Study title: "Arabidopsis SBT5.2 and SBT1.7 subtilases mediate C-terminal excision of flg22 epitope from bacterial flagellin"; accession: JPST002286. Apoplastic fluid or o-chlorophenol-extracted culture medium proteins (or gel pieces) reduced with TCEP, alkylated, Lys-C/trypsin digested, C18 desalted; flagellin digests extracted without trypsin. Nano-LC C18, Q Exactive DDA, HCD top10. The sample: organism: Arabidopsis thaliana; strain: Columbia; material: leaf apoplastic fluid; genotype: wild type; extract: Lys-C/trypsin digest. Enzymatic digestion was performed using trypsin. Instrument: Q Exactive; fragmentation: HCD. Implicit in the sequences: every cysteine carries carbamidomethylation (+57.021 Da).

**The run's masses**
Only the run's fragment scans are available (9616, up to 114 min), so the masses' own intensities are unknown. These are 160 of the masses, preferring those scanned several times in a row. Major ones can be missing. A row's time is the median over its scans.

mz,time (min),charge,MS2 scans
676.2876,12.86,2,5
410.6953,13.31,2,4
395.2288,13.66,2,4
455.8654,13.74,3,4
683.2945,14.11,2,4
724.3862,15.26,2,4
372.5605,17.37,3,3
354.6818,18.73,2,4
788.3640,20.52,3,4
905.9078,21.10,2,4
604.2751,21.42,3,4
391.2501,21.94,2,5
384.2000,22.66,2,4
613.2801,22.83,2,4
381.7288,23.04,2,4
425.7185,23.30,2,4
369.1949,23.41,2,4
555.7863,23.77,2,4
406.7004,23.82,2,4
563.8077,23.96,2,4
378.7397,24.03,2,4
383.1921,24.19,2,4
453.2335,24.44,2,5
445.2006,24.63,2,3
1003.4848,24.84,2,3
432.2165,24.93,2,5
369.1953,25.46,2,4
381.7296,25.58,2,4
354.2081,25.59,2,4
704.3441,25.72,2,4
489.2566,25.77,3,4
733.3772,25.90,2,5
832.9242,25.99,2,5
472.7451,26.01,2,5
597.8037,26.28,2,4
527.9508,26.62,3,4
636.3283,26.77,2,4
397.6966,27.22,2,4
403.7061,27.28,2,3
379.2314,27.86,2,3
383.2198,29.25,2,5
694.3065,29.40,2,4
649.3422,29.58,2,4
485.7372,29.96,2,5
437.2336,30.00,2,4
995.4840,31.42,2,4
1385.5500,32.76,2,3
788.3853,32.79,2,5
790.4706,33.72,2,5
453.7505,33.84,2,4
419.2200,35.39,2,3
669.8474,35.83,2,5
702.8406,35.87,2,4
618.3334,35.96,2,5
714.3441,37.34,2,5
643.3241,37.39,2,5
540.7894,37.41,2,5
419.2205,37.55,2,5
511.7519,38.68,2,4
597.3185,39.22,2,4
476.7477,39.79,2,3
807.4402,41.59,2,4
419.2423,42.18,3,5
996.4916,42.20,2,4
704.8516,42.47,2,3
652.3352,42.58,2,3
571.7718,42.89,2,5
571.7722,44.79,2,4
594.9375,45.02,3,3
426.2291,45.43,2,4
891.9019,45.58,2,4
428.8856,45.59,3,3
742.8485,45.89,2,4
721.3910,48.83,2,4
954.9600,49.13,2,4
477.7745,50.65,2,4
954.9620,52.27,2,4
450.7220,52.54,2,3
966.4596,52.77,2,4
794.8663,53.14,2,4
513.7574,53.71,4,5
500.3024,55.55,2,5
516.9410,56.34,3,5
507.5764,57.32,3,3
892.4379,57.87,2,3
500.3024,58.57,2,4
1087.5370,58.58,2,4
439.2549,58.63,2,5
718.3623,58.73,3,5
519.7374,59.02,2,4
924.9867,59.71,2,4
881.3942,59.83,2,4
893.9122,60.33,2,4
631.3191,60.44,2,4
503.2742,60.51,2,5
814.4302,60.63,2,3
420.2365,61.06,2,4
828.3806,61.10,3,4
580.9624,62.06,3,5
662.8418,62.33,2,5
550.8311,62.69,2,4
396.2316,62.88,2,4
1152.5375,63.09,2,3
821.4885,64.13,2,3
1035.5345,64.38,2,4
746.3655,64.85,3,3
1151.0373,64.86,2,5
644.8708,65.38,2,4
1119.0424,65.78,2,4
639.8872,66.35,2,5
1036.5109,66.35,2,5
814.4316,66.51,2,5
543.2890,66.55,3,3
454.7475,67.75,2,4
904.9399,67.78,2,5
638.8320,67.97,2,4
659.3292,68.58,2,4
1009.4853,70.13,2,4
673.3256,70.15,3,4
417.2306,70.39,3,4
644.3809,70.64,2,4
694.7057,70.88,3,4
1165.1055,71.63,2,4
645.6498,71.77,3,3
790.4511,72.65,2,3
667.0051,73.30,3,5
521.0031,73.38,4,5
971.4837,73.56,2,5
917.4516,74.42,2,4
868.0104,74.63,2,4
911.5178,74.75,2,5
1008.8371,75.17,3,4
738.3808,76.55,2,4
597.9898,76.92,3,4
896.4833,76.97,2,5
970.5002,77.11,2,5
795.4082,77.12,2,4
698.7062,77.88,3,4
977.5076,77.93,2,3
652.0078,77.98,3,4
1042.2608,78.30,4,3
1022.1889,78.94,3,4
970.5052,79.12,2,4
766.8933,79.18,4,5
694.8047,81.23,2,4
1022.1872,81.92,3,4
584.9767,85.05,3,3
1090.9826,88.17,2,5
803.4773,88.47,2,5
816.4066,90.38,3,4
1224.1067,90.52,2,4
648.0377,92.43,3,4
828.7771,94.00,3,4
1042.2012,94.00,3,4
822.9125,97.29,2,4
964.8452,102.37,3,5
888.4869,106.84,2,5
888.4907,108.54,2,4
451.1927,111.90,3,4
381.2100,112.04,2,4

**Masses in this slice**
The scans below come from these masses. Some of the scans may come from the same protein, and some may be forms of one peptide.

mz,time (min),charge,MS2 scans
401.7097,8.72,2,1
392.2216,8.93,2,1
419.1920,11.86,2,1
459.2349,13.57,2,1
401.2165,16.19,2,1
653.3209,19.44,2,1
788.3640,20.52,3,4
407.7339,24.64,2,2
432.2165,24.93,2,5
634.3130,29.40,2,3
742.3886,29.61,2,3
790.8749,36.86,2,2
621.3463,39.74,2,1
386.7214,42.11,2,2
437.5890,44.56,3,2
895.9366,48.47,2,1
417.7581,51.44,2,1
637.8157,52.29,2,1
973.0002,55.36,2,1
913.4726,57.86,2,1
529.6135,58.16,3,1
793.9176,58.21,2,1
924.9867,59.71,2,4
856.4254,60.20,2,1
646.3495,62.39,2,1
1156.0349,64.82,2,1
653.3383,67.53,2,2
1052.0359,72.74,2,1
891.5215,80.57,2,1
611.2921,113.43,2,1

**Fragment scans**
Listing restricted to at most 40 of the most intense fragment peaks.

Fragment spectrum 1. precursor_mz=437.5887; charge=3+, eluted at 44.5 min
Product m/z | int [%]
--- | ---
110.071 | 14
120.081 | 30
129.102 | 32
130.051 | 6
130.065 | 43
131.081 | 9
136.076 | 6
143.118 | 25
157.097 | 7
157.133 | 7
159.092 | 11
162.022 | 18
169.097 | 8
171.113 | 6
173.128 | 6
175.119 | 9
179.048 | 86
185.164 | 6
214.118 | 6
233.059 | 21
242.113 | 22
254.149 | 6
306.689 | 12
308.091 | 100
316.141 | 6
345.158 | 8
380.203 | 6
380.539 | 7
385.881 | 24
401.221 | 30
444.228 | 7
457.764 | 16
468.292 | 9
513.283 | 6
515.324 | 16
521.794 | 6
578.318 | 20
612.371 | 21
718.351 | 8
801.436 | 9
Explained peaks: 129.102 y1-18, 612.371 y6, 515.324 y5, 306.689 y6(2+), 444.228 b4, 185.164 a2
Possible identities:
1. VICAIAAPPALSK (confidence 0.90)
Source protein: Uracil phosphoribosyltransferase, chloroplastic (UPP, Q9M336, Arabidopsis thaliana)

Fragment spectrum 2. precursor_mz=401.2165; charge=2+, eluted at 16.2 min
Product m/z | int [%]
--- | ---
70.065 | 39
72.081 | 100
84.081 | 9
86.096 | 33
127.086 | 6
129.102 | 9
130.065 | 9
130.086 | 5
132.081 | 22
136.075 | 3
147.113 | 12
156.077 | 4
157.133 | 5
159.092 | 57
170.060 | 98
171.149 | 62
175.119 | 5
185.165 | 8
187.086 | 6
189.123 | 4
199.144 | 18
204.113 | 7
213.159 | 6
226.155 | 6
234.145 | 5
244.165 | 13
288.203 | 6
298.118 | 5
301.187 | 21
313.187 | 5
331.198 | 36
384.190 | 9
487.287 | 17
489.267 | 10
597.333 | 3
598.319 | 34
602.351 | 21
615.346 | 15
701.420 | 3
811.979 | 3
Explained peaks: 72.081 imm V, 159.092 imm W, 70.065 imm P, 598.319 y6-17, 301.187 y3, 487.287 y5, 615.346 y6, 244.165 y2, 147.113 y1, 129.102 y1-18, 84.081 imm K-17, 226.155 y2-18, 298.118 b2-17, 130.086 y1-17, 597.333 y6-18
Possible identities:
1. WQSVGPK (confidence 0.99)
Source protein: Berberine bridge enzyme-like 21 (At4g20840, Q9SVG3, Arabidopsis thaliana) (or a close relative)

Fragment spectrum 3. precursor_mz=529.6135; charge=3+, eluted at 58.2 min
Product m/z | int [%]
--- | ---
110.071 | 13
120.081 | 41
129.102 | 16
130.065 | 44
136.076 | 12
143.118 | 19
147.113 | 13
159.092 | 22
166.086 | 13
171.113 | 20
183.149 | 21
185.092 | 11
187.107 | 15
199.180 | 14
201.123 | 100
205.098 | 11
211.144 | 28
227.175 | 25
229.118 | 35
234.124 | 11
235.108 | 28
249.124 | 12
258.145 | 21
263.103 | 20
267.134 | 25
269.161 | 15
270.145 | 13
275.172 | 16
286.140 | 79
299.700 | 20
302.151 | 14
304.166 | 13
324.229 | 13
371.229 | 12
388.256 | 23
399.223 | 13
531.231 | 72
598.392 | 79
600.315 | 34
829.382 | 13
Explained peaks: 598.392 y5, 286.140 internal PST, 388.256 y3, 159.092 imm W, 258.145 y2-17, 299.700 y5(2+), 129.102 y1-18, 275.172 y2, 147.113 y1, 324.229 internal IPI, 371.229 y3-17
Possible identities:
1. WSDAPSTMIPIIQK (confidence 0.90)
Source protein: Serine carboxypeptidase-like 35 (SCPL35, Q9LEY1, Arabidopsis thaliana)

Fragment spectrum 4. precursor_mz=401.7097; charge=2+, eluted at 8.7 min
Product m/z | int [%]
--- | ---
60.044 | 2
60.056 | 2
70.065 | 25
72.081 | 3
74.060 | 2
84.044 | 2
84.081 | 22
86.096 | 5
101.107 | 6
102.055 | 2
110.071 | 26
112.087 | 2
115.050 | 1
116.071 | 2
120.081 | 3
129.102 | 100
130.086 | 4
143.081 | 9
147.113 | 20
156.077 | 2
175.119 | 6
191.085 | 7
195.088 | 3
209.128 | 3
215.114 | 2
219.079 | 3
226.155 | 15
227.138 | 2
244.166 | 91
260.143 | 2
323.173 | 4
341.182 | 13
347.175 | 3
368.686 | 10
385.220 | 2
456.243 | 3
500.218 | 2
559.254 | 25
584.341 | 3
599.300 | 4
Explained peaks: 129.102 y1-18, 244.166 y2, 70.065 imm P, 559.254 b5, 84.081 imm K-17, 147.113 y1, 226.155 y2-18, 341.182 y3-18, 191.085 a2, 101.107 imm K, 130.086 y1-17, 456.243 y4, 347.175 b3, 219.079 b2, 584.341 y5, 260.143 internal MK, 60.044 a1, 227.138 y2-17
Possible identities:
1. SMKPDPK (confidence 0.90)
Source protein: 2-Cys peroxiredoxin BAS1, chloroplastic (BAS1, Q96291, Arabidopsis thaliana) (or a close relative)

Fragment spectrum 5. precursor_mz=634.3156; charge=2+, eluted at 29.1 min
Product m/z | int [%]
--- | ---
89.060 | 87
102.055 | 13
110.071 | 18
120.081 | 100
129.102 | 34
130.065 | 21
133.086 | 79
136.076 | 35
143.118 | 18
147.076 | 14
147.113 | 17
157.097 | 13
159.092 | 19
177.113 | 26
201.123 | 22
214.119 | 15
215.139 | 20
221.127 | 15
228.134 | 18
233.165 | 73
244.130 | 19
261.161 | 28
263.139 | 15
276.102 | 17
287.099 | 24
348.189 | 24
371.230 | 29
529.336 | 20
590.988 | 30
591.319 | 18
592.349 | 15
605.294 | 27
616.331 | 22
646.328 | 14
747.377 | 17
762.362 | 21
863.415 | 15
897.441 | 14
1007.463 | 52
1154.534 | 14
Explained peaks: 120.081 imm F, 233.165 a2, 1007.463 b10, 129.102 y1-18, 261.161 b2, 348.189 y4, 762.362 y8, 244.130 y3-17, 147.113 y1, 863.415 y9, 1154.534 y12, 102.055 imm E
Possible identities:
1. IFGSTGEDISGGK (confidence 0.90)
Source protein: MD-2-related lipid-recognition domain-containing protein (AN1_LOCUS14714, A0A654FH82, Arabidopsis thaliana)

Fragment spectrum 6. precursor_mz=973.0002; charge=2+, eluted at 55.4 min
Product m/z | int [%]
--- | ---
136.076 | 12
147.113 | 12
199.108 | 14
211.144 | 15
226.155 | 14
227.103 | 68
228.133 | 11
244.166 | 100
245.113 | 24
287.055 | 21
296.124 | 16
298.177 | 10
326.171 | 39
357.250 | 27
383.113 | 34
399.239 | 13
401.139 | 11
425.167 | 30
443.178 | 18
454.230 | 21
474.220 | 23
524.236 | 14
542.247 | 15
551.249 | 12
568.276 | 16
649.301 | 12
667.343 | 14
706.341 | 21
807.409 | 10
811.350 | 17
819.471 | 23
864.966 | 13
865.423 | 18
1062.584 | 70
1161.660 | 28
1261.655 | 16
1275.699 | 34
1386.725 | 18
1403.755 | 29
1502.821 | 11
Explained peaks: 244.166 y2, 1062.584 y10, 227.103 internal PE, 326.171 internal PEV, 1275.699 y12, 425.167 b4-18, 1403.755 y13, 1161.660 y11, 357.250 y3, 454.230 internal PEVQ, 1386.725 y13-17, 443.178 b4, 296.124 b3-18, 568.276 internal PEVQN, 542.247 b5, 211.144 internal IP, 524.236 b5-18, 226.155 y2-18, 667.343 internal PEVQNV, 199.108 internal PE-28, 864.966 y16(2+), 147.113 y1, 136.076 imm Y, 1502.821 y14, 228.133 internal VQ
Possible identities:
1. ESPEVQNVGSEYGLVIPK (confidence 0.99)
Source protein: Protein trichome birefringence-like 15 (TBL15, O80940, Arabidopsis thaliana)

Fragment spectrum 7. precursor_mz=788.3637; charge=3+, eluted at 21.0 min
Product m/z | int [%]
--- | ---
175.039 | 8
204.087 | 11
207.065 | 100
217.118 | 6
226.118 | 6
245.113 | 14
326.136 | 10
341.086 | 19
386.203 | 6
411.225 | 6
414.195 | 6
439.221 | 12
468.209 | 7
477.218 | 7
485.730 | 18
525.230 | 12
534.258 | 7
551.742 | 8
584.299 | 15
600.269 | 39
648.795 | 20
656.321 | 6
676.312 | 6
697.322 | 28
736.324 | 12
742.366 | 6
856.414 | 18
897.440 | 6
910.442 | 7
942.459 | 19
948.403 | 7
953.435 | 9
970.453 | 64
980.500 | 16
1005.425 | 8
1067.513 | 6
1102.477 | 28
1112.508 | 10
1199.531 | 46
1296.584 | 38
Explained peaks: 970.453 b9, 1199.531 y11, 600.269 y11(2+), 1296.584 y12, 697.322 y13(2+), 1102.477 y10, 648.795 y12(2+), 942.459 a9, 856.414 b8, 485.730 b9(2+), 584.299 b5, 736.324 y6, 953.435 b9-17, 1005.425 y9, 551.742 y10(2+), 534.258 b10(2+), 477.218 b9-17(2+), 948.403 y8, 414.195 b3, 1067.513 b10, 742.366 b7
Possible identities:
1. CRPAVTGNNPPPPGPDCCAVAR (confidence 0.99)
Source protein: Bifunctional inhibitor/lipid-transfer protein/seed storage 2S albumin superfamily protein (ATLTP44, Q9FJ65, Arabidopsis thaliana)

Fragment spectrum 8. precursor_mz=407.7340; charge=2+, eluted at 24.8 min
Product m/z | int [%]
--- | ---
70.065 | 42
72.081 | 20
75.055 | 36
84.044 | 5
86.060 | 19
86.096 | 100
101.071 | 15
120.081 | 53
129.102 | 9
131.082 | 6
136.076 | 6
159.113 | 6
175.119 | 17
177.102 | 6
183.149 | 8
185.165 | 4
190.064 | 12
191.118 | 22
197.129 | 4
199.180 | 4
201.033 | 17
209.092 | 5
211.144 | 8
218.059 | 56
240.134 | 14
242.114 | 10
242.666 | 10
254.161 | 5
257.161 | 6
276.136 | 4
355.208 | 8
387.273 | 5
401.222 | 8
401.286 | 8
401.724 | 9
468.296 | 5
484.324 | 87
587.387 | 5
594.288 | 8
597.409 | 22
Explained peaks: 86.096 imm L/I, 484.324 y4, 218.059 b2, 70.065 imm P, 597.409 y5, 72.081 imm V, 175.119 y1, 190.064 a2, 242.666 y4(2+), 211.144 internal LP, 183.149 internal LP-28, 257.161 y2-17, 387.273 y3
Possible identities:
1. GCLPIVR (confidence 0.95)
Source protein: Inactive GDSL esterase/lipase-like protein 23 (GLL23, Q8W4H8, Arabidopsis thaliana) (or a close relative)

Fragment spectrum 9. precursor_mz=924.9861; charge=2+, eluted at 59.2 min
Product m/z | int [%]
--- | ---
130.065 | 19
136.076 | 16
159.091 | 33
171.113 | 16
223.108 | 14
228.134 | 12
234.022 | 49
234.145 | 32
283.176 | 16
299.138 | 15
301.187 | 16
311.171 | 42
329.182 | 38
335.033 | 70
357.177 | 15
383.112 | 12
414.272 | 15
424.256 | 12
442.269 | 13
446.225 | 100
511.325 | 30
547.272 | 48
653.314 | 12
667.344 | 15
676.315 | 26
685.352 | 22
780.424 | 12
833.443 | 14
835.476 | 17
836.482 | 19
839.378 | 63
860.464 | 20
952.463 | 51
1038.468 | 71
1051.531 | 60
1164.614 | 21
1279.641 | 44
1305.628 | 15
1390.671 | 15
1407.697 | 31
Explained peaks: 446.225 y4, 839.378 y7, 1051.531 y9, 952.463 y8, 547.272 y5, 1279.641 y11, 311.171 b4-18, 329.182 b4, 234.145 y2, 1407.697 y12, 676.315 y6, 685.352 b7, 1164.614 y10, 301.187 a4, 136.076 imm Y, 171.113 b2, 357.177 internal LQD, 1390.671 y12-17, 667.344 b7-18, 414.272 a5, 442.269 b5, 228.134 b3, 424.256 b5-18, 780.424 b8-18
Possible identities:
1. IGGTLQDIVIYETPDSK (confidence 0.99)
Source protein: Heparanase-like protein 3 (At5g34940, Q9FZP1, Arabidopsis thaliana)

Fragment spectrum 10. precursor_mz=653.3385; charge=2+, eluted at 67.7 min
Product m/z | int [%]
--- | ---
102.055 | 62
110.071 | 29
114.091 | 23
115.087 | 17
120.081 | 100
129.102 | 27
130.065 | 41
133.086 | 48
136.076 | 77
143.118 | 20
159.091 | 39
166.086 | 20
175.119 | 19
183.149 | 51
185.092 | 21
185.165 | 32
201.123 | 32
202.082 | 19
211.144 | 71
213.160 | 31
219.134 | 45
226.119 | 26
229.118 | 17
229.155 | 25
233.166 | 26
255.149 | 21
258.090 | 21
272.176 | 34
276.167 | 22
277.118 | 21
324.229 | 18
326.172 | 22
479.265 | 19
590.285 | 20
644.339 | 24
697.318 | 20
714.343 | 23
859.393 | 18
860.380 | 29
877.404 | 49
Explained peaks: 136.076 imm Y, 877.404 b9, 219.134 y2, 201.123 y2-18, 860.380 b9-17, 644.339 parent-18(2+), 714.343 b8, 697.318 b8-17, 202.082 b3, 859.393 b9-18, 324.229 internal PLI
Possible identities:
1. SGGLGDLNYPLIS (confidence 0.85)
2. something unlisted (confidence 0.15)
Source protein: 2-Cys peroxiredoxin BAS1, chloroplastic (BAS1, Q96291, Arabidopsis thaliana)

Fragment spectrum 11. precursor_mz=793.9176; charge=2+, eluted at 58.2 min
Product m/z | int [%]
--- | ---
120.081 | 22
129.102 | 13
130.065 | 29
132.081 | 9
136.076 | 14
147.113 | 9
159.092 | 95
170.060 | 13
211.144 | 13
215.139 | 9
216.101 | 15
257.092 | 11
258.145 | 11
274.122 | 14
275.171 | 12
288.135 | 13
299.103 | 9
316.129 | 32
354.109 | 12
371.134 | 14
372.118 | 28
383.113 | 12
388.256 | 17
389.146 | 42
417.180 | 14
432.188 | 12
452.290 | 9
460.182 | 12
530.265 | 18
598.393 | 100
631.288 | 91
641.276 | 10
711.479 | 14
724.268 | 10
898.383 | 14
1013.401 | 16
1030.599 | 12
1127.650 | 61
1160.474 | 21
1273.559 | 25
The same neutral mass as scan 3, at another charge and at about the same time. The peaks in common include that scan's y1, y2, y3 and y5.
Explained peaks: 598.393 y5, 159.092 imm W, 1127.650 y10, 389.146 b3, 530.265 internal PSTMI, 388.256 y3, 371.134 b3-18, 417.180 internal PSTM, 711.479 y6, 274.122 b2, 211.144 internal IP, 129.102 y1-18, 1030.599 y9, 275.171 y2, 432.188 a4, 460.182 b4, 258.145 y2-17, 147.113 y1, 452.290 internal PIIQ
Possible identities:
1. WSDAPSTMIPIIQK (confidence 0.99)
Source protein: Serine carboxypeptidase-like 35 (SCPL35, Q9LEY1, Arabidopsis thaliana)

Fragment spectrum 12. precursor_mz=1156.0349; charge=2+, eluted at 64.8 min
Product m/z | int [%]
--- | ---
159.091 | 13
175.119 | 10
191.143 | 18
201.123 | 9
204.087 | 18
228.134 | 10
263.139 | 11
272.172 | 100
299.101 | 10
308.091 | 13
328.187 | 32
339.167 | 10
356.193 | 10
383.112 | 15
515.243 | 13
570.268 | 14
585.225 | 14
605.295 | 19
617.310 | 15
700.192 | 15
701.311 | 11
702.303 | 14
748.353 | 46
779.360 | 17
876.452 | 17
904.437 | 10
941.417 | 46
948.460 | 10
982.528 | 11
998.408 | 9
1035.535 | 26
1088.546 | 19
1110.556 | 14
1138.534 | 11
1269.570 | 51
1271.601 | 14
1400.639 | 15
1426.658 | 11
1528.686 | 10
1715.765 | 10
Explained peaks: 272.172 y2, 1269.570 y12, 570.268 internal PSAWQ, 702.303 y6, 159.091 imm W, 701.311 internal PSAWQM, 356.193 internal QGGI, 1528.686 y14, 228.134 internal GGI, 175.119 y1, 201.123 a2
Possible identities:
1. LDIPSAWQMPQGGIDEGEDPR (confidence 0.90)
Source protein: Nudix hydrolase 26, chloroplastic (NUDT26, Q9CAF2, Arabidopsis thaliana)

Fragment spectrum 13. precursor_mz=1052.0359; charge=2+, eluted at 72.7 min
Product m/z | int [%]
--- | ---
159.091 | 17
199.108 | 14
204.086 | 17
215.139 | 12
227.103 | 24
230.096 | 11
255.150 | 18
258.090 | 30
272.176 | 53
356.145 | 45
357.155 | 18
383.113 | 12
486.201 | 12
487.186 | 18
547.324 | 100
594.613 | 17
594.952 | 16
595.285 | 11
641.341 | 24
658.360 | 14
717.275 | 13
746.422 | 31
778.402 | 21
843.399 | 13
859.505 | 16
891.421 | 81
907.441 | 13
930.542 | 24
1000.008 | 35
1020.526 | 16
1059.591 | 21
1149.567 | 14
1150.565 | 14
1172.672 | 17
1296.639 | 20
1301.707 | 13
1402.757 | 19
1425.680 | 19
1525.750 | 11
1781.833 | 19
Explained peaks: 547.324 y5, 356.145 internal PEE, 746.422 y7, 930.542 y9, 1059.591 y10, 1402.757 y13, 487.186 internal PEEM, 1172.672 y11, 859.505 y8, 658.360 y6-17, 1301.707 y12, 717.275 internal PEEMTE, 215.139 b2
Possible identities:
1. LTPEEMTELEAIAQPGFVK (confidence 0.99)
Source protein: Probable aldo-keto reductase 4 (At1g60710, Q93ZN2, Arabidopsis thaliana)

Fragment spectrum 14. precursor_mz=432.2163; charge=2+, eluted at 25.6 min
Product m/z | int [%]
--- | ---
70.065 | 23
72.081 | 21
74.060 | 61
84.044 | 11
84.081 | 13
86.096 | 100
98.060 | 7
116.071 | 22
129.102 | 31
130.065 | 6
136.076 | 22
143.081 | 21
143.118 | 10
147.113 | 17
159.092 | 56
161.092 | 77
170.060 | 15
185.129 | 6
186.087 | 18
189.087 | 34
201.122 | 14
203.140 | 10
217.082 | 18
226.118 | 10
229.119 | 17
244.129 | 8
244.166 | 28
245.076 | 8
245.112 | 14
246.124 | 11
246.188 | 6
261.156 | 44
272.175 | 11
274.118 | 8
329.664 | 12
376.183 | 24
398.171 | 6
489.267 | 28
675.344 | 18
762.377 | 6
Explained peaks: 86.096 imm L/I, 161.092 a2, 74.060 a1, 159.092 imm W, 261.156 y2, 189.087 b2, 129.102 y1-18, 489.267 y4, 376.183 y3, 675.344 y5, 229.119 internal LD, 147.113 y1, 201.122 internal LD-28, 84.081 imm K-17, 329.664 y5-17(2+), 246.124 internal SW-28, 274.118 internal SW, 244.129 y2-17, 762.377 y6
Possible identities:
1. TSWLDNK (confidence 0.99)
Source protein: Peptidyl-prolyl cis-trans isomerase CYP20-3, chloroplastic (CYP20-3, P34791, Arabidopsis thaliana)

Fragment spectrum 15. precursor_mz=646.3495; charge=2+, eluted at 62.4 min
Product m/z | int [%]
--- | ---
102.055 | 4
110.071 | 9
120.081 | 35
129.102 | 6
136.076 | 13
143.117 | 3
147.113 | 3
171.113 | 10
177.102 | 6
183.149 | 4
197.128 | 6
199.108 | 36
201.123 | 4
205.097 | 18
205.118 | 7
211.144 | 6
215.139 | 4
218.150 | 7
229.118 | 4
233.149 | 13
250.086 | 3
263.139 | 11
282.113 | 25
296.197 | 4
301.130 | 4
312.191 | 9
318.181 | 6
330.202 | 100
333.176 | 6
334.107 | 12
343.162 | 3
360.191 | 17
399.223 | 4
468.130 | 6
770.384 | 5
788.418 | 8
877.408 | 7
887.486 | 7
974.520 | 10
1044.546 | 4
Explained peaks: 120.081 imm F, 205.097 b2, 974.520 y9, 788.418 y7, 218.150 y2, 887.486 y8, 177.102 a2, 129.102 y1-18, 333.176 y3, 318.181 b3, 201.123 y2-17, 343.162 internal DNL, 147.113 y1
Possible identities:
1. FGLSVDNLIDAK (confidence 0.99)
Source protein: Berberine bridge enzyme-like 21 (At4g20840, Q9SVG3, Arabidopsis thaliana)

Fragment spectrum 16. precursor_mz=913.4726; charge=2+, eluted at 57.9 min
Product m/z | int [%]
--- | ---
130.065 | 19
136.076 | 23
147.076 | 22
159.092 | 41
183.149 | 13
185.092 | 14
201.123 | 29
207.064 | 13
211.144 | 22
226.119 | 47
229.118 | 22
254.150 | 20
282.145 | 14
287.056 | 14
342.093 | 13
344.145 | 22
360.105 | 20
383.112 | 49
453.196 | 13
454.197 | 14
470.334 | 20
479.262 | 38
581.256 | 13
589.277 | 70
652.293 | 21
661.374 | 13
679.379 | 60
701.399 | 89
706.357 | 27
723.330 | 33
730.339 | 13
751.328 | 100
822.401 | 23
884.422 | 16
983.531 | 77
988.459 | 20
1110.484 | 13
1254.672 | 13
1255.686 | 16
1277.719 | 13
Explained peaks: 701.399 y6, 983.531 y9, 360.105 b3, 342.093 b3-18
Possible identities:
1. EDDLVTGLPGQPPVNFK (confidence 0.90)
Source protein: Serine carboxypeptidase-like 35 (SCPL35, Q9LEY1, Arabidopsis thaliana)

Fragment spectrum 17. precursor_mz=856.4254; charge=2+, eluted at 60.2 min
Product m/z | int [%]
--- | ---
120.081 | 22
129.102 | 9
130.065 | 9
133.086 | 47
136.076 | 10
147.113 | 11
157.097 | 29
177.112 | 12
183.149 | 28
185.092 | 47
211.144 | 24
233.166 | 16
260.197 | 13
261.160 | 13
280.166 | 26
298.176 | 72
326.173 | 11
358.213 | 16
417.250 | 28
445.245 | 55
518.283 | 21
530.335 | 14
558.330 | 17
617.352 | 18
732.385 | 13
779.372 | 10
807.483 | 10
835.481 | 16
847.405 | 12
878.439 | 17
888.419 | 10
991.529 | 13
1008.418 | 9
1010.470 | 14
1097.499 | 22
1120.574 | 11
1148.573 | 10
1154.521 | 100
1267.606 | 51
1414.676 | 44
Explained peaks: 1154.521 y10, 298.176 b3, 445.245 b4, 1267.606 y11, 185.092 b2, 1414.676 y12, 157.097 a2, 183.149 internal PI-28, 417.250 a4, 280.166 b3-18, 211.144 internal PI, 120.081 imm F, 1097.499 y9, 518.283 y4, 617.352 y5, 558.330 b5, 358.213 internal PIF, 233.166 internal IF-28, 530.335 a5, 1010.470 y8, 261.160 internal IF, 260.197 y2, 732.385 y6, 847.405 y7, 147.113 y1, 136.076 imm Y, 129.102 y1-18
Possible identities:
1. SPIFLGSYDDVEEIK (confidence 0.99)
Source protein: Fructose-1,6-bisphosphatase, cytosolic (CYFBP, Q9MA79, Arabidopsis thaliana)

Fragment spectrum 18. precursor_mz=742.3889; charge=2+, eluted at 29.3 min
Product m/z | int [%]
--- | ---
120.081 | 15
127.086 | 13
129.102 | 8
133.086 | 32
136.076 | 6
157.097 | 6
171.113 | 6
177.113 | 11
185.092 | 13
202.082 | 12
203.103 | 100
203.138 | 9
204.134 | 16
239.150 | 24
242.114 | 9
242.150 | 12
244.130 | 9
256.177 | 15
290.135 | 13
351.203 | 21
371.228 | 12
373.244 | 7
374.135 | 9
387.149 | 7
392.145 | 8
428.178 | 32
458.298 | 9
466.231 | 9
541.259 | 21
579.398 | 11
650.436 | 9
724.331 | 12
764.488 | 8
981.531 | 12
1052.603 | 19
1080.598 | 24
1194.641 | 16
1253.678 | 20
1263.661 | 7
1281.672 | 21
Explained peaks: 203.103 y2, 239.150 b2-17, 1080.598 b10, 1281.672 b12, 1253.678 a12, 1052.603 a10, 1194.641 b11, 256.177 b2, 290.135 y3, 185.092 y2-18, 202.082 internal NS, 981.531 b9, 579.398 b5, 650.436 b6, 129.102 internal GV-28, 1263.661 b12-18, 387.149 y4-17, 157.097 internal GV
Possible identities:
1. VRPLLANCGVNSPS (confidence 0.99)
Source protein: Bifunctional inhibitor/lipid-transfer protein/seed storage 2S albumin superfamily protein (ATLTP44, Q9FJ65, Arabidopsis thaliana)

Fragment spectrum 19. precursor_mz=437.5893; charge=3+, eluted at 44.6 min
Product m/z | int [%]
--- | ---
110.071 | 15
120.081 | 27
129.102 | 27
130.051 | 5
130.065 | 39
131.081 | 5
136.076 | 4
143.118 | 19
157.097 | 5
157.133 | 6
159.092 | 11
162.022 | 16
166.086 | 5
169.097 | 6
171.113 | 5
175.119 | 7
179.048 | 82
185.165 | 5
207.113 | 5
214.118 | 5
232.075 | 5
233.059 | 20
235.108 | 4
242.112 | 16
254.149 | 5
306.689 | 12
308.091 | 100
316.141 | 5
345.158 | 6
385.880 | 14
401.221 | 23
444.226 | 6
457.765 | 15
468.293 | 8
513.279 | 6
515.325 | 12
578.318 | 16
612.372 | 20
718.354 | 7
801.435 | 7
The same precursor as scan 1 and at about the same time. Recurring here: scan 1's b4, y5, y6 and y6(2+).
Explained peaks: 129.102 y1-18, 612.372 y6, 515.325 y5, 306.689 y6(2+), 444.226 b4, 185.165 a2
Possible identities:
1. VICAIAAPPALSK (confidence 0.90)
Source protein: Uracil phosphoribosyltransferase, chloroplastic (UPP, Q9M336, Arabidopsis thaliana)

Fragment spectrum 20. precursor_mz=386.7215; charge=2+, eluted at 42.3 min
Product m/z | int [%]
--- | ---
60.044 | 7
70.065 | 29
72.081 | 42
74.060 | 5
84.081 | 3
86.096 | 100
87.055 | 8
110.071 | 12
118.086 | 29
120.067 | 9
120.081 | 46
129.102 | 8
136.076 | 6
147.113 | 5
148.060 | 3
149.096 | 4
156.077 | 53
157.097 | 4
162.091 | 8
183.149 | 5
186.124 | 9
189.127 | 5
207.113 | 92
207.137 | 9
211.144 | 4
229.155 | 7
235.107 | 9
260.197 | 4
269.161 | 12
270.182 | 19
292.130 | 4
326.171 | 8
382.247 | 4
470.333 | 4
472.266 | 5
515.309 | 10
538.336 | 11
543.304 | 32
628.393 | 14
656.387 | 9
Explained peaks: 86.096 imm L/I, 207.113 a2, 156.077 y1, 120.081 imm F, 72.081 imm V, 270.182 internal GVL, 269.161 y2, 110.071 imm H, 538.336 y5, 235.107 b2, 129.102 internal GV-28, 60.044 a1, 382.247 y3, 157.097 internal GV, 292.130 b3
Possible identities:
1. SFGVLIH (confidence 0.90)
Source protein: 2-Cys peroxiredoxin BAS1, chloroplastic (BAS1, Q96291, Arabidopsis thaliana)

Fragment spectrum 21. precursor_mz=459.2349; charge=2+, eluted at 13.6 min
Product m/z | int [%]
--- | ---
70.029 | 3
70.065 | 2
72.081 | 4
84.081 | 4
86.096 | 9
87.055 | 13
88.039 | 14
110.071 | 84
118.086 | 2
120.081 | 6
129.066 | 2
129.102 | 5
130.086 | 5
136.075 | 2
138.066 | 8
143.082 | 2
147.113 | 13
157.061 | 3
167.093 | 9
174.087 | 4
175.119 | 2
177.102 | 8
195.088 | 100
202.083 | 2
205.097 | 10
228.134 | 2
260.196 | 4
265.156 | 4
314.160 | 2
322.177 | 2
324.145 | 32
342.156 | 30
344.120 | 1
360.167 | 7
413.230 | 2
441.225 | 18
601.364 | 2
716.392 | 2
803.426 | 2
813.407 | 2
Explained peaks: 88.039 imm D, 87.055 a1, 147.113 y1, 86.096 imm L/I, 129.102 y1-18, 130.086 y1-17, 260.196 y2, 84.081 imm K-17, 174.087 a2, 202.083 b2, 716.392 y6, 601.364 y5, 803.426 y7
Possible identities:
1. NSDNNLIK (confidence 0.85)
2. something unlisted (confidence 0.15)
Source protein: GDP-mannose 3,5-epimerase (At5g28840, Q93VR3, Arabidopsis thaliana)

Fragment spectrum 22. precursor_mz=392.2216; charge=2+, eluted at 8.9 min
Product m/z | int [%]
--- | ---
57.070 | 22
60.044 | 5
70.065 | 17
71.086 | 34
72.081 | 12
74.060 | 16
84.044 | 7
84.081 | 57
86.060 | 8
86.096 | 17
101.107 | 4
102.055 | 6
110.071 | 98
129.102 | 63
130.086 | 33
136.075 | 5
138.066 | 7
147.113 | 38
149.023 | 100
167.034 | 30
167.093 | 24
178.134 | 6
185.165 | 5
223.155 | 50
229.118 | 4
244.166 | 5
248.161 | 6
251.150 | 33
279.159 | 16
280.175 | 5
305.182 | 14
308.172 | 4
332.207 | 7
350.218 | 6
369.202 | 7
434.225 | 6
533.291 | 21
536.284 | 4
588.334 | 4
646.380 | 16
Explained peaks: 110.071 imm H, 129.102 y1-18, 84.081 imm K-17, 223.155 a2, 147.113 y1, 251.150 b2, 130.086 y1-17, 533.291 y5, 86.096 imm L/I, 646.380 y6, 74.060 imm T, 305.182 y3, 72.081 imm V, 84.044 imm E-18, 332.207 b3-18, 102.055 imm E, 350.218 b3, 434.225 y4, 248.161 y2, 101.107 imm K, 536.284 b5, 229.118 internal VE
Possible identities:
1. HIVEGTK (confidence 0.99)
Source protein: Probable voltage-gated potassium channel subunit beta (KAB1, O23016, Arabidopsis thaliana)

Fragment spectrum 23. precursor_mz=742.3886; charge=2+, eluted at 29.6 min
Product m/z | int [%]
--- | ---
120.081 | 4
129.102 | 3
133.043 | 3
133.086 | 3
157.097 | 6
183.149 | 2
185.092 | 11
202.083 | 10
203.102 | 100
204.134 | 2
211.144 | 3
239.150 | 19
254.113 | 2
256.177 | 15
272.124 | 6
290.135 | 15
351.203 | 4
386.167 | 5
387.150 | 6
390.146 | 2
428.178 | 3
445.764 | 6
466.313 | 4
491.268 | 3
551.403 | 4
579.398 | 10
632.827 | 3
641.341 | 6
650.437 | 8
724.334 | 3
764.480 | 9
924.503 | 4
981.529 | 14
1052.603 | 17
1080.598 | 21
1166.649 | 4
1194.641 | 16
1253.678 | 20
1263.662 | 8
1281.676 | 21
Same precursor as scan 18 and at about the same time. Recurring here: that scan's b5, b6, b9, b10, b11, b12, y2 and y3.
Explained peaks: 203.102 y2, 1080.598 b10, 1281.676 b12, 1253.678 a12, 239.150 b2-17, 1052.603 a10, 1194.641 b11, 256.177 b2, 290.135 y3, 981.529 b9, 185.092 y2-18, 579.398 b5, 202.083 internal NS, 764.480 b7, 650.437 b6, 1263.662 b12-18, 387.150 y4-17, 641.341 b12(2+), 157.097 internal GV, 272.124 y3-18, 386.167 y4-18, 466.313 b4, 551.403 a5, 1166.649 a11, 924.503 b8, 632.827 b12-17(2+), 211.144 internal PL, 129.102 internal GV-28, 491.268 b9(2+), 133.043 imm C(cam), 183.149 internal PL-28
Possible identities:
1. VRPLLANCGVNSPS (confidence 0.99)
Source protein: Bifunctional inhibitor/lipid-transfer protein/seed storage 2S albumin superfamily protein (ATLTP44, Q9FJ65, Arabidopsis thaliana)

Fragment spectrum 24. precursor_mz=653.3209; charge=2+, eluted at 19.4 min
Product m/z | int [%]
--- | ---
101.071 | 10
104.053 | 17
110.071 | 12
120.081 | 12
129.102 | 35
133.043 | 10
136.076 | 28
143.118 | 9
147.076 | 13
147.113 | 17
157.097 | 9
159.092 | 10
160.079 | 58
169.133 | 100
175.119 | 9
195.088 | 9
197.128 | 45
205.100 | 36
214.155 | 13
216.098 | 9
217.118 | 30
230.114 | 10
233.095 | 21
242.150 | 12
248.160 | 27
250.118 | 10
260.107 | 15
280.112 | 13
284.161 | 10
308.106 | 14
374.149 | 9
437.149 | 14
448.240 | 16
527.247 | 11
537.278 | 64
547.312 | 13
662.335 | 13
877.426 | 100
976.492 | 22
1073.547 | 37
Explained peaks: 169.133 internal PV-28, 877.426 y8, 537.278 y10(2+), 197.128 internal PV, 1073.547 y10, 205.100 a2, 129.102 y1-18, 248.160 y2, 976.492 y9, 233.095 b2, 104.053 imm M, 147.113 y1, 448.240 y4, 662.335 y6, 547.312 y5, 527.247 internal PVSQD, 101.071 imm Q, 284.161 internal PVS, 216.098 internal SQ
Possible identities:
1. MTPVSQDVAETK (confidence 0.99)
Source protein: UTP--glucose-1-phosphate uridylyltransferase 2 (UGP2, Q9M9P3, Arabidopsis thaliana)

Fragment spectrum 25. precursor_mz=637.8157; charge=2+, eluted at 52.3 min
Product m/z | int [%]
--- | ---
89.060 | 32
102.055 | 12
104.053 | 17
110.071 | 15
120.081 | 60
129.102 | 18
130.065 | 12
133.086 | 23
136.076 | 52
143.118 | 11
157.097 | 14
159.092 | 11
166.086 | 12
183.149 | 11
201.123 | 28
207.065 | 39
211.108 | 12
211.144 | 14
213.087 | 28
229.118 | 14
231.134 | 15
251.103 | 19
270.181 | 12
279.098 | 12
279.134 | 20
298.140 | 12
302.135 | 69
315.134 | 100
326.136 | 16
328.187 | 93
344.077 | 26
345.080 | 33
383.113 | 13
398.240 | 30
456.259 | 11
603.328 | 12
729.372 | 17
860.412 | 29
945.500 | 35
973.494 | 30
Explained peaks: 302.135 y3, 945.500 a8, 973.494 b8, 860.412 b7, 729.372 b6, 104.053 imm M, 456.259 b4
Possible identities:
1. RAIDCIMLPDA (confidence 0.75)
2. something unlisted (confidence 0.25)
Source protein: ATP-citrate synthase alpha chain protein 3 (ACLA-3, O80526, Arabidopsis thaliana), if the peptide is right

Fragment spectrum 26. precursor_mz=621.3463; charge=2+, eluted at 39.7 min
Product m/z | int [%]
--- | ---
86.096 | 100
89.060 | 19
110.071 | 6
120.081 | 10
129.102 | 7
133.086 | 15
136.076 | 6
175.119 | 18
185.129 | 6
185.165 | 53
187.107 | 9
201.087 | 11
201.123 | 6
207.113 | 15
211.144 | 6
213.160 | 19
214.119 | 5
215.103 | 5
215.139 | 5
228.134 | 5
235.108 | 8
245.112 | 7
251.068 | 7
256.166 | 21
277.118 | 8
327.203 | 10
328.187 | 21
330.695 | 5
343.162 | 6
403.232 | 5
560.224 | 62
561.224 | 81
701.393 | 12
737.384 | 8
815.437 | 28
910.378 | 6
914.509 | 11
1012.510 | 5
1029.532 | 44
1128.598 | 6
Explained peaks: 86.096 imm L/I, 185.165 a2, 1029.532 y9, 815.437 y7, 328.187 b3, 213.160 b2, 175.119 y1, 701.393 y6, 914.509 y8, 187.107 internal VD-28, 1128.598 y10, 403.232 y3, 215.103 internal VD, 214.119 internal VN, 1012.510 y9-17
Possible identities:
1. IVDVNGQILDR (confidence 0.99)
Source protein: Berberine bridge enzyme-like 21 (At4g20840, Q9SVG3, Arabidopsis thaliana)

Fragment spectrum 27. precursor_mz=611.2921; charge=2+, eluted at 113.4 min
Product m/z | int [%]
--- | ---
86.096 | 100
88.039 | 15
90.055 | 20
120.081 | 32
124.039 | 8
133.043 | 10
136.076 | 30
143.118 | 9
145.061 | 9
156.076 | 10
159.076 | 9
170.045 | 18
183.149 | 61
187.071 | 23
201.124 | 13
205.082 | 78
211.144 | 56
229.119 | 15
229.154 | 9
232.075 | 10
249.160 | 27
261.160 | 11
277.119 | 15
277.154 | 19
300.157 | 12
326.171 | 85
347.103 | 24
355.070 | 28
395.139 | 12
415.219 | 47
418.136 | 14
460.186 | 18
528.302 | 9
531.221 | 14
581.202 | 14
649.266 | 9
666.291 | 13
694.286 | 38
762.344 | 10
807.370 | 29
Explained peaks: 86.096 imm L/I, 326.171 internal PLD, 205.082 y2, 183.149 internal LP-28, 211.144 internal LP, 415.219 y4, 694.286 b6, 136.076 imm Y, 807.370 b7, 249.160 a2, 347.103 internal CGE, 187.071 y2-18, 90.055 y1, 277.154 b2, 460.186 internal CGEL, 88.039 imm D, 229.119 internal LD, 418.136 internal ACGE, 201.124 internal LD-28, 666.291 a6, 300.157 y3-18, 395.139 internal YAC, 133.043 imm C(cam), 232.075 internal AC, 528.302 y5
Possible identities:
1. IYACGELPLDA (confidence 0.99)
Source protein: Peptidyl-prolyl cis-trans isomerase CYP20-3, chloroplastic (CYP20-3, P34791, Arabidopsis thaliana)

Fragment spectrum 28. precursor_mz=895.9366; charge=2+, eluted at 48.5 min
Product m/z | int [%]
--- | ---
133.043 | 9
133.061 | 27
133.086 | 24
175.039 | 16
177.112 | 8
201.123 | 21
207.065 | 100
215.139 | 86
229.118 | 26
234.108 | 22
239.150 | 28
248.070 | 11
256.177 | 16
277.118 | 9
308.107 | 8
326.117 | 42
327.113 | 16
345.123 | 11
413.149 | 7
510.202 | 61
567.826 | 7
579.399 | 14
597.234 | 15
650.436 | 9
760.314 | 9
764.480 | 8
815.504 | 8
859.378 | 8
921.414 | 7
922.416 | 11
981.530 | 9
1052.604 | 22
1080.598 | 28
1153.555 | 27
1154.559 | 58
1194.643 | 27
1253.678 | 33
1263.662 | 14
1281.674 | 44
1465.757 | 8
Against scan 18, the neutral mass is about 307.10 Da heavier. The peaks in common include that scan's b2, b5, b6, b9, b10, b11 and b12. Shifted by that mass: that scan's y2 to 510.202 (y4 here), y3 to 597.234 (y5 here).
Explained peaks: 510.202 y4, 1281.674 b12, 326.117 y2, 1253.678 a12, 1080.598 b10, 239.150 b2-17, 1194.643 b11, 1052.604 a10, 327.113 internal PSC-18, 256.177 b2, 597.234 y5, 1263.662 b12-18, 579.399 b5, 345.123 internal PSC, 650.436 b6, 133.043 imm C(cam), 981.530 b9, 1465.757 b14, 764.480 b7, 308.107 y2-18, 413.149 y3
Possible identities:
1. VRPLLANCGVNSPSCF (confidence 0.99)
Source protein: Bifunctional inhibitor/lipid-transfer protein/seed storage 2S albumin superfamily protein (ATLTP44, Q9FJ65, Arabidopsis thaliana)

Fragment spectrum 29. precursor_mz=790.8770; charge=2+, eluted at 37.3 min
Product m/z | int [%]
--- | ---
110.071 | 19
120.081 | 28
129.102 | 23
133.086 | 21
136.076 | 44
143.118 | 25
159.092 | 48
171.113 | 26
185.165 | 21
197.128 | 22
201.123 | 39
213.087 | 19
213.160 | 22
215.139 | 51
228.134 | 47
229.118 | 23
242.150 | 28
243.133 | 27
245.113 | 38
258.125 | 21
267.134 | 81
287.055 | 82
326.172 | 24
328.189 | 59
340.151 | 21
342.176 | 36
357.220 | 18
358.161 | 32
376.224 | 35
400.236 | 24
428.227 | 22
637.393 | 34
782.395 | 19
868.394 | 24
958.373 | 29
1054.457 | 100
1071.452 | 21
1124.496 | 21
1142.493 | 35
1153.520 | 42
Explained peaks: 1054.457 y11, 159.092 imm W, 136.076 imm Y, 1153.520 y12, 242.150 b3, 171.113 b2, 143.118 a2, 400.236 a4, 868.394 y9, 428.227 b4, 782.395 b8-18
Possible identities:
1. AVAWVGESGGAYNSGR (confidence 0.90)
Source protein: Heparanase-like protein 3 (At5g34940, Q9FZP1, Arabidopsis thaliana)

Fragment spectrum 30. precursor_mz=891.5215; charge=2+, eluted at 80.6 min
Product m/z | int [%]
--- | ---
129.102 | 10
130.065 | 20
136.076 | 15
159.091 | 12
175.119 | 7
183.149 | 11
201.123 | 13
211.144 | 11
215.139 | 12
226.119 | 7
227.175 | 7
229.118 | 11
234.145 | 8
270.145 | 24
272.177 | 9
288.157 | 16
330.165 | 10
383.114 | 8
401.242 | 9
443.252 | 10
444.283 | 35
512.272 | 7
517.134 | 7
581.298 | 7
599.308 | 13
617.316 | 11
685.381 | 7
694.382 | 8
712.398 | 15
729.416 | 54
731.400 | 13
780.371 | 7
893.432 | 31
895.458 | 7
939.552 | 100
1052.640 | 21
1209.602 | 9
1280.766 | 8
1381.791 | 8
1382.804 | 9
Explained peaks: 939.552 y9, 729.416 y7, 444.283 y4, 270.145 b3-18, 1052.640 y10, 288.157 b3, 712.398 b7-18, 201.123 internal SL, 599.308 b6-18, 215.139 internal LT, 183.149 internal LP-28, 617.316 b6, 211.144 internal LP, 229.118 internal DL, 129.102 y1-18, 443.252 internal LLTD, 330.165 internal LTD, 401.242 b4, 1382.804 y13 13C, 1381.791 y13, 234.145 y2, 227.175 internal LL
Possible identities:
1. SSLLTDLLPLPSTPISK (confidence 0.99)
Source protein: Peroxidase 31 (PER31, Q9LHA7, Arabidopsis thaliana)

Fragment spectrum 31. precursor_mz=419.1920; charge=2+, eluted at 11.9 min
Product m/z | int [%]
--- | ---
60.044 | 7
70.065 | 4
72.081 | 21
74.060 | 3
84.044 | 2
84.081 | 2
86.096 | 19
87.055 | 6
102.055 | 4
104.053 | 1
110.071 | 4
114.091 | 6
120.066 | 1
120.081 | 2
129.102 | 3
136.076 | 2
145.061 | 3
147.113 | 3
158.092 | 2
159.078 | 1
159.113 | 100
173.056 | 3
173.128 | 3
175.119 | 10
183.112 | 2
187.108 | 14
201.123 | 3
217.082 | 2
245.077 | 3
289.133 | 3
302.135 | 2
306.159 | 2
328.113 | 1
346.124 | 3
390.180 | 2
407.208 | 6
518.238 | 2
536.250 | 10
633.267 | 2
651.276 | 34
Explained peaks: 159.113 a2, 651.276 y5, 72.081 imm V, 187.108 b2, 175.119 y1, 536.250 y4, 60.044 a1, 407.208 y3, 102.055 imm E, 289.133 y2-17, 74.060 imm T, 245.077 internal DE, 346.124 internal DET, 158.092 y1-17, 84.044 imm E-18, 306.159 y2, 217.082 internal DE-28, 390.180 y3-17, 302.135 b3, 518.238 y4-18, 633.267 y5-18, 328.113 internal DET-18, 104.053 imm M
Possible identities:
1. SVDETMR (confidence 0.99)
Source protein: 2-Cys peroxiredoxin BAS1, chloroplastic (BAS1, Q96291, Arabidopsis thaliana) (or a close relative)

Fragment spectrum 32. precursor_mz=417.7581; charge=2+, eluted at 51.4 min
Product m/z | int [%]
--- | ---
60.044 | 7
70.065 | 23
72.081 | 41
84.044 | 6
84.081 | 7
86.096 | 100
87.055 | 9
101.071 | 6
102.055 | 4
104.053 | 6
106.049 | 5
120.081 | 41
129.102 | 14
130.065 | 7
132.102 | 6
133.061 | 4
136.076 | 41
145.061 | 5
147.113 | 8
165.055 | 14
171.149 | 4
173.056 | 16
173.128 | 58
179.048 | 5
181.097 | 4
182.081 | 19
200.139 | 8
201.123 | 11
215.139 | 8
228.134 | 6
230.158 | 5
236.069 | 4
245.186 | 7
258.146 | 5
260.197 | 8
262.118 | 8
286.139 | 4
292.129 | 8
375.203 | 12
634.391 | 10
Explained peaks: 86.096 imm L/I, 173.128 a2, 120.081 imm F, 129.102 y1-18, 375.203 internal LNF, 201.123 b2, 634.391 y5, 87.055 imm N, 147.113 y1, 260.197 y2, 262.118 internal NF, 200.139 internal LN-28, 60.044 a1, 84.081 imm K-17, 228.134 internal LN
Possible identities:
1. SLNFLLK (confidence 0.80)
2. something unlisted (confidence 0.20)
Source protein: Berberine bridge enzyme-like 21 (At4g20840, Q9SVG3, Arabidopsis thaliana), if the peptide is right

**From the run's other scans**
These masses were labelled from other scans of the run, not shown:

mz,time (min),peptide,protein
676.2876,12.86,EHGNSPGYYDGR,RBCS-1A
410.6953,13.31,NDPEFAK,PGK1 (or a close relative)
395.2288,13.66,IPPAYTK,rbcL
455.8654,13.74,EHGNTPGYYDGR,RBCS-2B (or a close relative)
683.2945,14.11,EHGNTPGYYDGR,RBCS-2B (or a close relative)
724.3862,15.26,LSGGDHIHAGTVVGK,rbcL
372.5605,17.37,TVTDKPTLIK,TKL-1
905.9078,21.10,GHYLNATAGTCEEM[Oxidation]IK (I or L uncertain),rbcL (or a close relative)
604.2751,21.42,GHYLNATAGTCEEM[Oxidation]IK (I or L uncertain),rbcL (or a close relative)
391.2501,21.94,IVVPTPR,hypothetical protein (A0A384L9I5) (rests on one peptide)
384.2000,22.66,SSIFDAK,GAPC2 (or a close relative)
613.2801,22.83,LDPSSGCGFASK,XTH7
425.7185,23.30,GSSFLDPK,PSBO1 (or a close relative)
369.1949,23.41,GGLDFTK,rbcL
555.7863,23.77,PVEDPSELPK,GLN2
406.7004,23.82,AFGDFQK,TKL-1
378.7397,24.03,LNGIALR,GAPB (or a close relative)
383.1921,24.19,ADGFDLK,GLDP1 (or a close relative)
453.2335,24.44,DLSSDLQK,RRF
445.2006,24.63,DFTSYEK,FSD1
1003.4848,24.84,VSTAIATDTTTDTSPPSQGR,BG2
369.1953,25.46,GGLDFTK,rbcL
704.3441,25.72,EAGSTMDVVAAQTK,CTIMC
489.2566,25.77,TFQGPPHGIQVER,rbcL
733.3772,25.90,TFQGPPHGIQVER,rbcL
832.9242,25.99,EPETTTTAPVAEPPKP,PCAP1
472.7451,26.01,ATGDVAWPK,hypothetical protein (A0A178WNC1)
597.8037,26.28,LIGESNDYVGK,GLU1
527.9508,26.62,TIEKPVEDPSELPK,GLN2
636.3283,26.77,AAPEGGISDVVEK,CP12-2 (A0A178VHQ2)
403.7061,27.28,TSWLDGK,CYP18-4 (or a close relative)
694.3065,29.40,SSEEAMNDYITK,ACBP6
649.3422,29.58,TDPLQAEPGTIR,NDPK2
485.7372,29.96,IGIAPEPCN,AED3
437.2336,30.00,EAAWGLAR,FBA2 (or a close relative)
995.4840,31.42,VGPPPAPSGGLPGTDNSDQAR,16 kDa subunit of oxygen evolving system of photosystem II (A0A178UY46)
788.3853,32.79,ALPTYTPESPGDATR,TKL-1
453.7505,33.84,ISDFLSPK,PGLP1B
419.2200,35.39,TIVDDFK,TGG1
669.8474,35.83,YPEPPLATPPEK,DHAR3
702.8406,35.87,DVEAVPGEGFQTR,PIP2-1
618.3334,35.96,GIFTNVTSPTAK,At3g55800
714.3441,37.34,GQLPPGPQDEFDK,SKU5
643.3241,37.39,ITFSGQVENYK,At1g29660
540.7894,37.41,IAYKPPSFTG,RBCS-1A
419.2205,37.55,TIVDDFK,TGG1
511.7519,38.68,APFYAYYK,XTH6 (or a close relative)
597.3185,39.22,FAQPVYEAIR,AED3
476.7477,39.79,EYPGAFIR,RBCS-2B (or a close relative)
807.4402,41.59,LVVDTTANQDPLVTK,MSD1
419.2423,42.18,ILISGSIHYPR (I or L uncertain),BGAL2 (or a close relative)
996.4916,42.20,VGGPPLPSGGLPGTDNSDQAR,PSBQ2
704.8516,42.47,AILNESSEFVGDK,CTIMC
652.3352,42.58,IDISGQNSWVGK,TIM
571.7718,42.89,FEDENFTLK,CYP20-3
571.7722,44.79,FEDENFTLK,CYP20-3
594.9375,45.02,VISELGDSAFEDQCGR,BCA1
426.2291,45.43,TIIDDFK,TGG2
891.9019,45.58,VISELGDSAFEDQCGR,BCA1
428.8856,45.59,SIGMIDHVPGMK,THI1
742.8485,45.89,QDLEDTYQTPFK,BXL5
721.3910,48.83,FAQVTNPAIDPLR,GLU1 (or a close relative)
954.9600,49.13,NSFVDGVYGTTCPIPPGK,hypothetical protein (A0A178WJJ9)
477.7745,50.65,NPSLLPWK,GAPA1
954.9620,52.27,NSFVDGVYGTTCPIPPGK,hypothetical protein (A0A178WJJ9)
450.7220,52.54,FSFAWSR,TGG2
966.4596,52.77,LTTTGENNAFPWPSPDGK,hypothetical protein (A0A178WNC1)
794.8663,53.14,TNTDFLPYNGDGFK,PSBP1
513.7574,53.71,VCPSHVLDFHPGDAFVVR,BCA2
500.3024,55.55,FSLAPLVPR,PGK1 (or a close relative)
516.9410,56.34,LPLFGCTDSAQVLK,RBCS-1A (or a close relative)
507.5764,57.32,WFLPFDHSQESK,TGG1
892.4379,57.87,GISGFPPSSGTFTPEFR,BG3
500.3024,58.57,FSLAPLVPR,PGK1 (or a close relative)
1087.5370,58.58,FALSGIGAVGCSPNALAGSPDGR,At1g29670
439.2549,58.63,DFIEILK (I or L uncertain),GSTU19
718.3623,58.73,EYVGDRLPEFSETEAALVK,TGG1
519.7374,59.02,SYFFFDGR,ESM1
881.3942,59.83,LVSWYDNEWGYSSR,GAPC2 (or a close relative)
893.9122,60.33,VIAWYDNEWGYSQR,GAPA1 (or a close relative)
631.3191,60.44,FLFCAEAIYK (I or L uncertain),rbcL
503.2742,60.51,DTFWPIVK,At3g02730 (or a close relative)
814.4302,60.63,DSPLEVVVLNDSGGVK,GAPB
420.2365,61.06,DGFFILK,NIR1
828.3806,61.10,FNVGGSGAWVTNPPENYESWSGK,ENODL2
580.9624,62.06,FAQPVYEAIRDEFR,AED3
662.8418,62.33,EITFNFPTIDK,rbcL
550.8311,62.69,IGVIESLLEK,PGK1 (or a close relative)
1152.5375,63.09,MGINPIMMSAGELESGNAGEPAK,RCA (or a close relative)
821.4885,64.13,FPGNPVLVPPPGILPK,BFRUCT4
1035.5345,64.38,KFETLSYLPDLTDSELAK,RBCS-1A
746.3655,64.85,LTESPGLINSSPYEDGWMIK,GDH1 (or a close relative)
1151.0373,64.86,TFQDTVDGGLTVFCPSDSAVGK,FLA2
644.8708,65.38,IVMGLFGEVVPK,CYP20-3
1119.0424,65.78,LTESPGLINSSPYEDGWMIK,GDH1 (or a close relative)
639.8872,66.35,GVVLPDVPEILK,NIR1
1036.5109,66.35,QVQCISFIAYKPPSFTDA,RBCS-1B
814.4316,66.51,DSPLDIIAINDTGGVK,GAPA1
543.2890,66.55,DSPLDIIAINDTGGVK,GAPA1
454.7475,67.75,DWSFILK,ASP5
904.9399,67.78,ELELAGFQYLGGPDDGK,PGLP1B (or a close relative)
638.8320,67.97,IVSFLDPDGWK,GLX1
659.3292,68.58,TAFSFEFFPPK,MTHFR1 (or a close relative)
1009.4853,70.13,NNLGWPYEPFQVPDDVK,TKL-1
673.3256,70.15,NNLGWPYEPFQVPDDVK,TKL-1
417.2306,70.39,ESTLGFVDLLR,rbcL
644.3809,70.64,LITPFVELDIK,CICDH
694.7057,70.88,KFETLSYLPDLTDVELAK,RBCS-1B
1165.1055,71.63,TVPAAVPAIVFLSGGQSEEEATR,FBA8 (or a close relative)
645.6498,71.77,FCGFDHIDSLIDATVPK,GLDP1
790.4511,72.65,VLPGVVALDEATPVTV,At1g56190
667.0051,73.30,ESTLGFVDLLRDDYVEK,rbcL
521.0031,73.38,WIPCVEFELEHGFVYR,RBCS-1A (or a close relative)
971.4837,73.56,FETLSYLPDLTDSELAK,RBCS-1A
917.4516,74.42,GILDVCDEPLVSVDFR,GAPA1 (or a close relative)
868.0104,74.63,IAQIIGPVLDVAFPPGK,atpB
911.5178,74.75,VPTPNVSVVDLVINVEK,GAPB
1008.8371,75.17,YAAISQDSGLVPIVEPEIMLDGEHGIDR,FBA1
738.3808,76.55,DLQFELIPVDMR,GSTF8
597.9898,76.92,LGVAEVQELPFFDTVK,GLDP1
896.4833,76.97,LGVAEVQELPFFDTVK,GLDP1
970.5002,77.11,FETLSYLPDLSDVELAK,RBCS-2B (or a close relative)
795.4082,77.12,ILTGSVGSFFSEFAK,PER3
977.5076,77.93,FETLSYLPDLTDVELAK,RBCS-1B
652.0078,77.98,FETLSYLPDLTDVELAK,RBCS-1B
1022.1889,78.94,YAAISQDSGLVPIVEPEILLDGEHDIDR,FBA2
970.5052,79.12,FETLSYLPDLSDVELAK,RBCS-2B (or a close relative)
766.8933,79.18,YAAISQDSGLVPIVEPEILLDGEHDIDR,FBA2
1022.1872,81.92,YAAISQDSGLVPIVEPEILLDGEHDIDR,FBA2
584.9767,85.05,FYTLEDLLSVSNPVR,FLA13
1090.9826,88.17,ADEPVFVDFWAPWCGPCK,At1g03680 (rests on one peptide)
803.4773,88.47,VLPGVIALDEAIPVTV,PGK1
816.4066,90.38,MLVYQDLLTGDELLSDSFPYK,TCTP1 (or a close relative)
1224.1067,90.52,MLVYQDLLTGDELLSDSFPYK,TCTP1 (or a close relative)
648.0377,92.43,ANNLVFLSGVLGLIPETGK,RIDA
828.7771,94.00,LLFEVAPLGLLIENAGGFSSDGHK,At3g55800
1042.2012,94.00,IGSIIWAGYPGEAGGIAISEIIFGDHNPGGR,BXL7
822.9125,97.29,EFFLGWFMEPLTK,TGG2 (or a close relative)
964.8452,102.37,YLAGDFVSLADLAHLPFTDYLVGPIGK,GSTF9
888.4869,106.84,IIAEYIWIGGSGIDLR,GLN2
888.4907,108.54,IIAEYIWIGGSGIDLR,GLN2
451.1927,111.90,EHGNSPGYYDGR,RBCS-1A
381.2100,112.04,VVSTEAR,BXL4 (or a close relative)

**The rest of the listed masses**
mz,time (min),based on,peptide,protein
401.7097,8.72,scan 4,SMKPDPK,BAS1 (or a close relative)
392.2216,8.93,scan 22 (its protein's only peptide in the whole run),HIVEGTK,KAB1 (rests on one peptide)
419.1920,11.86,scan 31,SVDETMR,BAS1 (or a close relative)
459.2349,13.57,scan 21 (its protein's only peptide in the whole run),NSDNNLIK,At5g28840 (rests on one peptide)
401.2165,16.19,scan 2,WQSVGPK,At4g20840 (or a close relative)
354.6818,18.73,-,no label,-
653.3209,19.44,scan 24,MTPVSQDVAETK,UGP2
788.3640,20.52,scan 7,CRPAVTGNNPPPPGPDCCAVAR,ATLTP44
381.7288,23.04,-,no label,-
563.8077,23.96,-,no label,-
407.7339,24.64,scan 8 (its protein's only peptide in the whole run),GCLPIVR,GLL23 (or a close relative) (rests on one peptide)
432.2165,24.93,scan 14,TSWLDNK,CYP20-3
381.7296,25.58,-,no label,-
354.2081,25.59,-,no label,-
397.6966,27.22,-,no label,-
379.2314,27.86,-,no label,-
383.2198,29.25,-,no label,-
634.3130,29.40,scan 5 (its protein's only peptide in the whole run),IFGSTGEDISGGK,MD-2-related lipid-recognition domain-containing protein (A0A654FH82) (rests on one peptide)
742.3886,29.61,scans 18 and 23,VRPLLANCGVNSPS,ATLTP44
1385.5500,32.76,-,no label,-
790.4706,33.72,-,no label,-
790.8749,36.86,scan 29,AVAWVGESGGAYNSGR,At5g34940
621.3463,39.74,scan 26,IVDVNGQILDR,At4g20840
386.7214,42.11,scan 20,SFGVLIH,BAS1
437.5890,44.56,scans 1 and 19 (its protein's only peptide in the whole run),VICAIAAPPALSK,UPP (rests on one peptide)
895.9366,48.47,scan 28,VRPLLANCGVNSPSCF,ATLTP44
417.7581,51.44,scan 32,SLNFLLK (uncertain),"At4g20840, if the peptide is right"
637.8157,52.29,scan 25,RAIDCIMLPDA (uncertain),"ACLA-3, if the peptide is right"
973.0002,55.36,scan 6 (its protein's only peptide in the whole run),ESPEVQNVGSEYGLVIPK,TBL15 (rests on one peptide)
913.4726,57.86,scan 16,EDDLVTGLPGQPPVNFK,SCPL35
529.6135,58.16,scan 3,WSDAPSTMIPIIQK,SCPL35
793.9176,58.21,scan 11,WSDAPSTMIPIIQK,SCPL35
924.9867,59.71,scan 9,IGGTLQDIVIYETPDSK,At5g34940
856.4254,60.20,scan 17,SPIFLGSYDDVEEIK,CYFBP
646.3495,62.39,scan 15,FGLSVDNLIDAK,At4g20840
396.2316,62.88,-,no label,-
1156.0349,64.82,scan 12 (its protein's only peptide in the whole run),LDIPSAWQMPQGGIDEGEDPR,NUDT26 (rests on one peptide)
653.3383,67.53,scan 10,SGGLGDLNYPLIS,BAS1
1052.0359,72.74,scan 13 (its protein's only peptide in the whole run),LTPEEMTELEAIAQPGFVK,At1g60710 (rests on one peptide)
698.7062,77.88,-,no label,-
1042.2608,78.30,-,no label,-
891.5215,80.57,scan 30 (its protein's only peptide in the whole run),SSLLTDLLPLPSTPISK,PER31 (rests on one peptide)
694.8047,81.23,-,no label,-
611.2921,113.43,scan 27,IYACGELPLDA,CYP20-3

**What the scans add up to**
- Scans 2, 15 and 26: 3 peptides of Berberine bridge enzyme-like 21 (At4g20840, Q9SVG3, Arabidopsis thaliana). These scans cover residues 202-224 and 280-286 of its 539 residues. 1 of the peptides could also come from a close relative. Scan 32 may belong here too.
- Scans 3, 11 and 16: 2 peptides of Serine carboxypeptidase-like 35 (SCPL35, Q9LEY1, Arabidopsis thaliana). These scans cover residues 36-52 and 370-383 of its 480 residues.
- Scans 4, 10, 20 and 31: 4 peptides of 2-Cys peroxiredoxin BAS1, chloroplastic (BAS1, Q96291, Arabidopsis thaliana). These scans cover residues 161-173, 182-188, 219-225 and 251-257 of its 266 residues. 2 of the peptides could also come from a close relative.
- Scans 7, 18, 23 and 28: 3 peptides of Bifunctional inhibitor/lipid-transfer protein/seed storage 2S albumin superfamily protein (ATLTP44, Q9FJ65, Arabidopsis thaliana). These scans cover residues 44-65 and 89-104 of its 104 residues.
- Scans 9 and 29: 2 peptides of Heparanase-like protein 3 (At5g34940, Q9FZP1, Arabidopsis thaliana). These scans cover residues 97-113 and 313-328 of its 536 residues.
- Scans 14 and 27: 2 peptides of Peptidyl-prolyl cis-trans isomerase CYP20-3, chloroplastic (CYP20-3, P34791, Arabidopsis thaliana). These scans cover residues 210-216 and 250-260 of its 260 residues.